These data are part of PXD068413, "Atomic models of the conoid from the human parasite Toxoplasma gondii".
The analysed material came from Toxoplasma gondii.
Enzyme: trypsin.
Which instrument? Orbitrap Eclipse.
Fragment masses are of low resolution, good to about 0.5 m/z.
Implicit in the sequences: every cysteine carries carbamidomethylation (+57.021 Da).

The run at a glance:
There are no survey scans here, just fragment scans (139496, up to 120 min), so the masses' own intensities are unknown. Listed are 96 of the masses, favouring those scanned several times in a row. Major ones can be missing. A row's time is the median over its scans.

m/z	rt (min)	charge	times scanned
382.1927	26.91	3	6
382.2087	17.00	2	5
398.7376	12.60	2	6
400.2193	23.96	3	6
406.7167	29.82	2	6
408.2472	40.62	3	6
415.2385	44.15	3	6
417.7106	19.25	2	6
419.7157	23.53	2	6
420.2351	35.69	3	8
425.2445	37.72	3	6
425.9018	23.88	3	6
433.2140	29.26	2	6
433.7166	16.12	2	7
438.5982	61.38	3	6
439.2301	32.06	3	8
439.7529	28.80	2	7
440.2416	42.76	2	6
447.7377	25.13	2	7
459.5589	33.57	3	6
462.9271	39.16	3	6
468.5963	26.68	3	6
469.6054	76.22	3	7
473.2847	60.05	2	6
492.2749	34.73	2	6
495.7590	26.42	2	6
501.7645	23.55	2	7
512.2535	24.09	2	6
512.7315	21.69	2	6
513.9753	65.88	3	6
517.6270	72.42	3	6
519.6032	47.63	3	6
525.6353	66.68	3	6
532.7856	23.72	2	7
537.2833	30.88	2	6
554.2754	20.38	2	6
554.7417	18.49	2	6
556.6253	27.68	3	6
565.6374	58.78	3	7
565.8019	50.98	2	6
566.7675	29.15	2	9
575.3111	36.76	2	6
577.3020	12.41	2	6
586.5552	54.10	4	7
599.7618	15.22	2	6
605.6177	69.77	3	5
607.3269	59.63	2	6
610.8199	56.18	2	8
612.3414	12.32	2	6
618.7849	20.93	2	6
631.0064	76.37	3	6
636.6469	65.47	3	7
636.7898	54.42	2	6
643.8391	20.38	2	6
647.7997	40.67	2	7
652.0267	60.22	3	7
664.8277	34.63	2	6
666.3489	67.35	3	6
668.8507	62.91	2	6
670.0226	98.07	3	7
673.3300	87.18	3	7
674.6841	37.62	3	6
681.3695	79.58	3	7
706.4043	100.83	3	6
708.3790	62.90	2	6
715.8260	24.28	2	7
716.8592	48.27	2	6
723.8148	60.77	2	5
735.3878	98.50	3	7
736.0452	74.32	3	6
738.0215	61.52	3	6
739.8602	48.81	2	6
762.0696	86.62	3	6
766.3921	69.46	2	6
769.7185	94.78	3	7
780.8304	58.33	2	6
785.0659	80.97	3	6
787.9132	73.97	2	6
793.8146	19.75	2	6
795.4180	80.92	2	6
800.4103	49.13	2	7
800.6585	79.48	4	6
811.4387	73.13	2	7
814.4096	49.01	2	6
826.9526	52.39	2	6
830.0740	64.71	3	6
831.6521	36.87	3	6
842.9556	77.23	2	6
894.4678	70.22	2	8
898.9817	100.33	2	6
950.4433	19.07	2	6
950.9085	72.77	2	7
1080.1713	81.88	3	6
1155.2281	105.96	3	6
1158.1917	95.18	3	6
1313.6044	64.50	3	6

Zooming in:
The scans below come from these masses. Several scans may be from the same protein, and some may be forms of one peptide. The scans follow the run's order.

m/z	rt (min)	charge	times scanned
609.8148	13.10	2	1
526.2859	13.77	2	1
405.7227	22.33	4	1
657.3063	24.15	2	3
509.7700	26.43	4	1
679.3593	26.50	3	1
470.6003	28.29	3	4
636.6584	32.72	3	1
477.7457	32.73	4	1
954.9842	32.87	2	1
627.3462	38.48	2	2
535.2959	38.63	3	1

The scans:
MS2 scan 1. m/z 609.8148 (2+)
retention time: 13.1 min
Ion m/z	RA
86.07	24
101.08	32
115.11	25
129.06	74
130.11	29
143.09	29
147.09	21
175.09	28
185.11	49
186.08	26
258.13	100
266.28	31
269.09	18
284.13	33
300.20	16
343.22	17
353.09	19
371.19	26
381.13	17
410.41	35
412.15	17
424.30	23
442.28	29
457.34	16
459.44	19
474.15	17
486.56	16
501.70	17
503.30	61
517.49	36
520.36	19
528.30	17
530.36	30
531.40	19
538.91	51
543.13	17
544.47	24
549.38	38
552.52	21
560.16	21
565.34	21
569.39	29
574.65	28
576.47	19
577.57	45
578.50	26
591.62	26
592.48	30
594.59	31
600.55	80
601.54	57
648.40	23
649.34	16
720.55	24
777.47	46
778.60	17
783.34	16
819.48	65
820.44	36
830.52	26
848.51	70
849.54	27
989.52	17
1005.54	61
Putative peptide: AADLAEVHQHK (99%)
Matched peaks: {"imm(L/I)": 86.07, "a(2)": 115.11, "y(1)-H2O": 129.06, "b(2)": 143.09, "y(1)": 147.09, "b(3)": 258.13, "y(2)-H2O": 266.28, "y(2)": 284.13, "a(4)": 343.22, "b(4)": 371.19, "y(3)": 412.15, "b(5)-H2O": 424.30, "b(5)": 442.28, "y(9) 2+": 538.91, "y(4)": 549.38, "p-H2O 2+": 600.55, "y(5)": 648.40, "y(6)": 777.47, "y(6) isotope": 778.60, "y(7)-H2O": 830.52, "y(7)": 848.51, "y(7) isotope": 849.54}

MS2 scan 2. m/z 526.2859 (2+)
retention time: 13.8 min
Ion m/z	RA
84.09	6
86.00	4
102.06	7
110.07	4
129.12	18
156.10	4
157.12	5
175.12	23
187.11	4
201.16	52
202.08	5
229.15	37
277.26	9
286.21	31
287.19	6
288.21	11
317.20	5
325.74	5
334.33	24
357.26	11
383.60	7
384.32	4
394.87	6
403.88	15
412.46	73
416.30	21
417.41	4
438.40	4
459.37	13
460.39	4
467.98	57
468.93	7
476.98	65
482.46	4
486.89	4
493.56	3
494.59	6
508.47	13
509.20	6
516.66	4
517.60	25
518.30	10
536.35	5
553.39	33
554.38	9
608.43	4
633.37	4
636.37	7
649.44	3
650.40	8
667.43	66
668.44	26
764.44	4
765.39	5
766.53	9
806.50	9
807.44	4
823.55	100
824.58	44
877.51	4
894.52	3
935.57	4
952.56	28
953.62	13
Putative peptide: VEGVNHQIR (99%)
Matched peaks: {"imm(L/I)": 86.00, "imm(H)": 110.07, "y(1)-H2O": 157.12, "y(1)": 175.12, "a(2)": 201.16, "b(2)": 229.15, "y(4) 2+": 277.26, "b(3)": 286.21, "y(2)": 288.21, "y(5) 2+": 334.33, "a(4)": 357.26, "y(7) 2+": 412.46, "y(3)": 416.30, "y(3) isotope": 417.41, "y(8)-H2O 2+": 467.98, "y(8) 2+": 476.98, "p-H2O 2+": 517.60, "y(4)-NH3": 536.35, "y(4)": 553.39, "y(4) isotope": 554.38, "a(6)": 608.43, "b(6)": 636.37, "y(5)-H2O": 649.44, "y(5)-NH3": 650.40, "y(5)": 667.43, "y(5) isotope": 668.44, "b(7)": 764.44, "y(6)": 766.53, "y(7)-NH3": 806.50, "y(7)-NH3 isotope": 807.44, "y(7)": 823.55, "y(7) isotope": 824.58, "b(8)": 877.51, "y(8)-NH3": 935.57, "y(8)": 952.56, "y(8) isotope": 953.62}

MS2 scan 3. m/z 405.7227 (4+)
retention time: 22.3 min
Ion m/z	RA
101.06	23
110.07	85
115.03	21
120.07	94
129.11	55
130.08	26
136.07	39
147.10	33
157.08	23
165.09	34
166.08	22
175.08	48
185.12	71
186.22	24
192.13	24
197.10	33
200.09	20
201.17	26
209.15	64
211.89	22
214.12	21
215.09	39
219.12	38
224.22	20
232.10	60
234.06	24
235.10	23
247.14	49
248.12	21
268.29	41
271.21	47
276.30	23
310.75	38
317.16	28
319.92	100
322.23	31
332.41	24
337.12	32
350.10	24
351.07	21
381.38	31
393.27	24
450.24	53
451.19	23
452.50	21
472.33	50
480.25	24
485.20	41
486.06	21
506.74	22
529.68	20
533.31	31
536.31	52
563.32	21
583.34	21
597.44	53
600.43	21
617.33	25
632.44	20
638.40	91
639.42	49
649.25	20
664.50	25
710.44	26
Putative peptide: LAHQLAQLQHVM[Oxidation]SK (99%)
Matched peaks: {"imm(H)": 110.07, "y(1)-H2O": 129.11, "y(1)": 147.10, "a(2)": 157.08, "b(2)": 185.12, "y(2)": 234.06, "b(3)": 322.23, "b(4)": 450.24, "y(4)": 480.25, "y(9) 2+": 529.68, "b(5)": 563.32, "y(5)": 617.33}

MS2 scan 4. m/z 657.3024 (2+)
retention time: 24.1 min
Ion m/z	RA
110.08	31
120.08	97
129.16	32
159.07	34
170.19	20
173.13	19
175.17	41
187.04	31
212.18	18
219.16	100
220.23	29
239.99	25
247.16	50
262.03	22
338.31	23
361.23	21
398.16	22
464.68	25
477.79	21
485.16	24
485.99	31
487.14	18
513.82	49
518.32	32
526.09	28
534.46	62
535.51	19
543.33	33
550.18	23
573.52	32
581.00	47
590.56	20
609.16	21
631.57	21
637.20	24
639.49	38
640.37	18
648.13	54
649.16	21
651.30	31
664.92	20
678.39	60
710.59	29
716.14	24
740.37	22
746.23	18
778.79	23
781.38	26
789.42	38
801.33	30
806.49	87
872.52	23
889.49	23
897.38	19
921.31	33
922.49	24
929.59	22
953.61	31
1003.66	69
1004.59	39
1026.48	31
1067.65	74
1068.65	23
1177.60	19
Putative peptide: FVNM[Oxidation]QCETLR (99%)
Matched peaks: {"y(1)": 175.17, "a(2)": 219.16, "b(2)": 247.16, "b(3)": 361.23, "y(4)": 518.32, "y(8) 2+": 534.46, "p-H2O 2+": 648.13, "y(5)": 678.39, "y(6)": 806.49, "a(7)": 897.38, "y(7)": 953.61, "b(8)": 1026.48, "y(8)": 1067.65, "y(8) isotope": 1068.65}

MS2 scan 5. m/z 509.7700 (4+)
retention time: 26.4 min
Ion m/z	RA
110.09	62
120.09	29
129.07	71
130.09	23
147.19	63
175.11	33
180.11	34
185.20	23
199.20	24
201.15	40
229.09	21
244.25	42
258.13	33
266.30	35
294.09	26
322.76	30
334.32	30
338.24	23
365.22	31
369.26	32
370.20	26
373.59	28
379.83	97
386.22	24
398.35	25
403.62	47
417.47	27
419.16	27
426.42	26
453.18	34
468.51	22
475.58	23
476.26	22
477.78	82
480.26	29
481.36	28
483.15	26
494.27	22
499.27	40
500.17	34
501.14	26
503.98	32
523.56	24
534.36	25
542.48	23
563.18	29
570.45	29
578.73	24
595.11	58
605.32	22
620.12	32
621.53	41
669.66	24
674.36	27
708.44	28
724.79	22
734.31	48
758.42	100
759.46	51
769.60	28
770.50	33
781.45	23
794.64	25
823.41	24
Putative peptide: KAADLAEVHQHKIDDAFK (99%)
Matched peaks: {"imm(H)": 110.09, "imm(F)": 120.09, "y(1)-H2O": 129.07, "y(1)": 147.19, "y(2)": 294.09, "y(3)": 365.22, "b(4)": 386.22, "b(9) 2+": 468.51, "y(4)": 480.26, "b(5)": 499.27, "b(6)": 570.45, "y(5)": 595.11, "y(10) 2+": 620.12, "y(11) 2+": 669.66, "y(6)": 708.44, "y(12) 2+": 734.31, "y(13) 2+": 769.60, "b(8)-NH3": 781.45}

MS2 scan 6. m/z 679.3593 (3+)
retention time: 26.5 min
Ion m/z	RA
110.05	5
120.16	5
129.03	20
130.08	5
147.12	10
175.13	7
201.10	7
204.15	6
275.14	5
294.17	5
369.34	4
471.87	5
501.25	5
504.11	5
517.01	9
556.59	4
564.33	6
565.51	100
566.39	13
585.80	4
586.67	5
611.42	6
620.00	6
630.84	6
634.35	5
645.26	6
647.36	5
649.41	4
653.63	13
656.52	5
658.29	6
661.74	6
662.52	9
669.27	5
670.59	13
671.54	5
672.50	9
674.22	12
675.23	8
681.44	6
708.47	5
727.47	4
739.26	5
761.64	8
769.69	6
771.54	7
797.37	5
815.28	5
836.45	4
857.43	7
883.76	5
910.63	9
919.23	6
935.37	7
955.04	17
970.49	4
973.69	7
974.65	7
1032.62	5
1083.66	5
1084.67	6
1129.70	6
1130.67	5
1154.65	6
Same neutral mass as scan 5, in a different charge state and at about the same time. Recurring here: that scan's y(1), y(2), y(6) and y(10) 2+.
Putative peptide: KAADLAEVHQHKIDDAFK (99%)
Matched peaks: {"imm(H)": 110.05, "imm(F)": 120.16, "y(1)-H2O": 129.03, "y(1)": 147.12, "y(2)": 294.17, "y(10) 2+": 620.00, "b(7)-H2O": 681.44, "y(6)": 708.47, "y(16) 2+": 919.23, "b(9)": 935.37, "y(8)": 973.69}

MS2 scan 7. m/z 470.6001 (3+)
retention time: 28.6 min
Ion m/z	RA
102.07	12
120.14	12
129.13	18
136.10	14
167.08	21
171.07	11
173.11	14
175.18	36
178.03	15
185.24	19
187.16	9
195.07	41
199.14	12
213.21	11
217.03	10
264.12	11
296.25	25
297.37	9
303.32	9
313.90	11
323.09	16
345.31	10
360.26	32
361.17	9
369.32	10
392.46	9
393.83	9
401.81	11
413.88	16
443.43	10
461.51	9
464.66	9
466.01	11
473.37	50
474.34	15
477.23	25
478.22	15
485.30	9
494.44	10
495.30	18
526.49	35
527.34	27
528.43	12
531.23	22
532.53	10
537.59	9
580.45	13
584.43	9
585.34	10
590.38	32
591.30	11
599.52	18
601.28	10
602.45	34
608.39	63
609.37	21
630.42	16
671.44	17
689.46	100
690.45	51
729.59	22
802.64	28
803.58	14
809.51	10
Putative peptide: GHQATLLSELGKR (99%)
Matched peaks: {"y(1)": 175.18, "b(2)": 195.07, "y(2)": 303.32, "y(6) 2+": 345.31, "y(3)": 360.26, "y(3) isotope": 361.17, "y(7) 2+": 401.81, "p-H2O 3+": 464.66, "y(4)": 473.37, "y(4) isotope": 474.34, "b(5)-H2O": 477.23, "b(5)": 495.30, "y(5)-H2O": 584.43, "b(6)-H2O": 590.38, "b(6)-H2O isotope": 591.30, "y(5)": 602.45, "b(6) or y(11) 2+": 608.39, "y(6)": 689.46, "y(6) isotope": 690.45}

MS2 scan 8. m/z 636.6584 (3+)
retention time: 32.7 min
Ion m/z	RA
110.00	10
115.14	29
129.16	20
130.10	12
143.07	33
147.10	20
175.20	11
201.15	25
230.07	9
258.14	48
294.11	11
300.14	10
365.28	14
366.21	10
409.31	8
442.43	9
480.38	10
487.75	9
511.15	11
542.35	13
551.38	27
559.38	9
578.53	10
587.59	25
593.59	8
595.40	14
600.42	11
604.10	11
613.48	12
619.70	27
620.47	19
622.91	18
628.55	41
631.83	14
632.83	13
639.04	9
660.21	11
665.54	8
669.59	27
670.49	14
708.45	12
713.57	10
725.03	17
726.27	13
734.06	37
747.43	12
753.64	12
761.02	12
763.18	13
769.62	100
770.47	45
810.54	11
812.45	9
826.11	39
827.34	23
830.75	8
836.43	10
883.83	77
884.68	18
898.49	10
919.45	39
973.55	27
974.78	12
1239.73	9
Compared with scan 5, the neutral mass is about 128.10 Da lighter. Recurring here: scan 5's y(3), y(4), y(5), y(6), y(10) 2+, y(11) 2+, y(12) 2+ and y(13) 2+. Moved by the same mass: scan 5's b(4) to 258.14 (b(3) here).
Putative peptide: AADLAEVHQHKIDDAFK (99%)
Matched peaks: {"imm(H)": 110.00, "a(2)": 115.14, "y(1)-H2O": 129.16, "b(2)": 143.07, "y(1)": 147.10, "a(3)": 230.07, "b(3)": 258.14, "y(2)": 294.11, "y(3)": 365.28, "y(4)": 480.38, "y(8) 2+": 487.75, "y(9)-H2O 2+": 542.35, "y(9) 2+ or y(14) 3+": 551.38, "y(5)": 595.40, "y(10) 2+": 619.70, "y(11) 2+": 669.59, "y(6)": 708.45, "y(12)-H2O 2+": 725.03, "y(12) 2+": 734.06, "y(13) 2+": 769.62, "y(14) 2+": 826.11, "y(7)": 836.43, "y(15) 2+": 883.83, "y(16) 2+": 919.45, "y(8)": 973.55}

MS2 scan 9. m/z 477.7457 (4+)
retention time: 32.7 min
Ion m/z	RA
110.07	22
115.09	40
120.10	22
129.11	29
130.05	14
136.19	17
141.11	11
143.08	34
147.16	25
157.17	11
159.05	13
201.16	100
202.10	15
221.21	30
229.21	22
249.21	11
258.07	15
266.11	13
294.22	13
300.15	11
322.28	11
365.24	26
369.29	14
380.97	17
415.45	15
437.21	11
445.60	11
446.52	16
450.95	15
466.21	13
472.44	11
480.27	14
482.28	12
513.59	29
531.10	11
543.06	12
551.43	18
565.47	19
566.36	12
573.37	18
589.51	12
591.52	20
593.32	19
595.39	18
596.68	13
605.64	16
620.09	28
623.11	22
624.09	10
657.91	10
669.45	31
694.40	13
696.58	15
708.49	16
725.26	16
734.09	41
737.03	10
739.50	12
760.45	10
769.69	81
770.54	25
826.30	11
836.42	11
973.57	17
The same neutral mass as scan 8, at another charge and at about the same time. The peaks in common include scan 8's y(6), y(7), y(8), y(10) 2+, y(11) 2+, y(12) 2+, y(13) 2+ and y(14) 2+.
Putative peptide: AADLAEVHQHKIDDAFK (99%)
Matched peaks: {"imm(H)": 110.07, "a(2)": 115.09, "imm(F)": 120.10, "y(1)-H2O": 129.11, "b(2)": 143.08, "y(1)": 147.16, "b(3)": 258.07, "y(2)": 294.22, "y(3)": 365.24, "y(4)": 480.27, "y(9) 2+": 551.43, "y(5)": 595.39, "y(10) 2+": 620.09, "y(11) 2+": 669.45, "y(6)": 708.49, "y(12) 2+": 734.09, "y(13) 2+": 769.69, "y(14) 2+": 826.30, "y(7)": 836.42, "y(8)": 973.57}

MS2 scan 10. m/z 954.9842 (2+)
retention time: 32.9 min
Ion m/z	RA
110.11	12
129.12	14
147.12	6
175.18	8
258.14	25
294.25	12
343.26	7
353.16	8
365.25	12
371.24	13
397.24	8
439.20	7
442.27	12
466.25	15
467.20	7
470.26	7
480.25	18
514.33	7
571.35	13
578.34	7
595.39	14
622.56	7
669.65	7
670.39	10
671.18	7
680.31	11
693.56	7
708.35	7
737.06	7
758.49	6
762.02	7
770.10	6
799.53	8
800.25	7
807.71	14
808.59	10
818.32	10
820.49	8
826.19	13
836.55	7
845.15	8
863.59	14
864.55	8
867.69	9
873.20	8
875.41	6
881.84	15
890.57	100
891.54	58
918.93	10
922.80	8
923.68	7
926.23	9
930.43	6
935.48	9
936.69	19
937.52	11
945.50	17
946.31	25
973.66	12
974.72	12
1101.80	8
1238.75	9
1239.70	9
Putative peptide: AADLAEVHQHKIDDAFK at M+1 (99%)
Matched peaks: {"imm(H)": 110.11, "y(1)-H2O": 129.12, "y(1)": 147.12, "b(3)": 258.14, "y(2)": 294.25, "a(4)": 343.26, "b(4)-H2O": 353.16, "y(3)": 365.25, "b(4)": 371.24, "b(5)": 442.27, "y(4)": 480.25, "b(6)": 571.35, "y(5)-NH3": 578.34, "y(5)": 595.39, "y(11) 2+": 669.65, "b(7)": 670.39, "y(6)": 708.35, "y(14) 2+": 826.19, "y(7)": 836.55, "y(16) 2+": 918.93, "b(9)": 935.48, "p-H2O 2+": 945.50, "y(8)": 973.66, "y(10)": 1238.75}

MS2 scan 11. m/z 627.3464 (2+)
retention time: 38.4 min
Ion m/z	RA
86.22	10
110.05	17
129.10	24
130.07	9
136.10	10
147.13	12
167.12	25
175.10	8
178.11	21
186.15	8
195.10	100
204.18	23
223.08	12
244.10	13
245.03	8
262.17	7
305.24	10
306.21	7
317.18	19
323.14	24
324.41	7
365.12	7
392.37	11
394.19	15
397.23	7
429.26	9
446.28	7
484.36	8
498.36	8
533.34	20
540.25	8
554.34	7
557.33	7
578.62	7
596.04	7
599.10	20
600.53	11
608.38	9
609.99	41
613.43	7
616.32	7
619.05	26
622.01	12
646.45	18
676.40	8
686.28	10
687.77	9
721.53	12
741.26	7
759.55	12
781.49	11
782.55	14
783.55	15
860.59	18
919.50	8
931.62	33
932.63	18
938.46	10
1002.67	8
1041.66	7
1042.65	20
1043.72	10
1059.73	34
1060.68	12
Against scan 7, the neutral mass is about 156.10 Da lighter. Shared peaks include that scan's b(2). Shifted by that mass: that scan's y(2) to 147.13 (y(1) here), y(3) to 204.18 (y(2) here), y(4) to 317.18 (y(3) here), y(5) to 446.28 (y(4) here), y(6) to 533.34 (y(5) here).
Putative peptide: GHQATLLSELGK (99%)
Matched peaks: {"imm(L/I)": 86.22, "imm(H)": 110.05, "y(1)-H2O": 129.10, "y(1)": 147.13, "a(2)": 167.12, "y(2)-H2O": 186.15, "b(2)": 195.10, "y(2)": 204.18, "b(3)-H2O": 305.24, "y(3)": 317.18, "b(3)": 323.14, "b(4)": 394.19, "y(4)-NH3": 429.26, "y(4)": 446.28, "y(5)": 533.34, "b(11) 2+": 554.34, "y(11) 2+": 599.10, "b(6)": 608.38, "y(6)": 646.45, "b(7)": 721.53, "y(7)": 759.55, "y(8)": 860.59, "b(9)-H2O": 919.50, "y(9)": 931.62, "y(9) isotope": 932.63, "y(10)-H2O": 1041.66, "y(10)-NH3": 1042.65, "y(10)-NH3 isotope": 1043.72, "y(10)": 1059.73, "y(10) isotope": 1060.68}

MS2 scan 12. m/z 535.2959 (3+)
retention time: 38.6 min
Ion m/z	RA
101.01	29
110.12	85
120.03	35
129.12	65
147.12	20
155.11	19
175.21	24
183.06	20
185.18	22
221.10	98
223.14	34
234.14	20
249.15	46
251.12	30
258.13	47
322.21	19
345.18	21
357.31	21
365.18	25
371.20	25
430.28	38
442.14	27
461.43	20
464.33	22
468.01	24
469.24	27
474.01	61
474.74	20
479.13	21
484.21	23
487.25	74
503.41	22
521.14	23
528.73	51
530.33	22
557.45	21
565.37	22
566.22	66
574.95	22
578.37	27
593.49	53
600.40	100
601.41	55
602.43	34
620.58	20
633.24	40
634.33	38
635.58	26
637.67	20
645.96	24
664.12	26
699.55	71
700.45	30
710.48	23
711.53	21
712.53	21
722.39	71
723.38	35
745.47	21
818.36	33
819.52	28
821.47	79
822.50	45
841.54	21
Relative to scan 3, the neutral mass is about 16.00 Da lighter. Recurring here: that scan's b(2), b(3), y(1) and y(2). Shifted by that mass: that scan's y(4) to 464.33.
Putative peptide: LAHQLAQLQHVMSK (99%)
Matched peaks: {"imm(H)": 110.12, "y(1)-H2O": 129.12, "y(1)": 147.12, "b(2)": 185.18, "y(2)": 234.14, "b(3)": 322.21, "y(3)": 365.18, "y(4)": 464.33, "y(12) 3+": 474.01, "y(9) 2+": 521.14, "b(11) 2+": 620.58, "y(12) 2+": 710.48}

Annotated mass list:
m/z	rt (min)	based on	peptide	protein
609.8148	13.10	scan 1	AADLAEVHQHK	B-box zinc finger domain-containing protein (S8EYN4)
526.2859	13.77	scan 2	VEGVNHQIR	B-box zinc finger domain-containing protein (S8EYN4)
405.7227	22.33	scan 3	LAHQLAQLQHVM[Oxidation]SK	B-box zinc finger domain-containing protein (S8EYN4)
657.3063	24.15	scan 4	FVNM[Oxidation]QCETLR	B-box zinc finger domain-containing protein (S8EYN4)
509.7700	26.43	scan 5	KAADLAEVHQHKIDDAFK	B-box zinc finger domain-containing protein (S8EYN4)
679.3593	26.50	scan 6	KAADLAEVHQHKIDDAFK	B-box zinc finger domain-containing protein (S8EYN4)
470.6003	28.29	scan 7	GHQATLLSELGKR	B-box zinc finger domain-containing protein (S8EYN4)
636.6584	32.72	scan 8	AADLAEVHQHKIDDAFK	B-box zinc finger domain-containing protein (S8EYN4)
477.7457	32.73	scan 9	AADLAEVHQHKIDDAFK	B-box zinc finger domain-containing protein (S8EYN4)
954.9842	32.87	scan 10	AADLAEVHQHKIDDAFK at M+1	B-box zinc finger domain-containing protein (S8EYN4)
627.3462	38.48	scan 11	GHQATLLSELGK	B-box zinc finger domain-containing protein (S8EYN4)
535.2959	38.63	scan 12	LAHQLAQLQHVMSK	B-box zinc finger domain-containing protein (S8EYN4)

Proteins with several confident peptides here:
- Scans 1, 2, 3, 4, 5, 6, 7, 8, 9, 10, 11 and 12: 8 peptides of B-box zinc finger domain-containing protein (TGME49_271880, S8EYN4). These scans cover residues 249-262, 269-286, 296-304, 316-325 and 332-344 of its 1404 residues.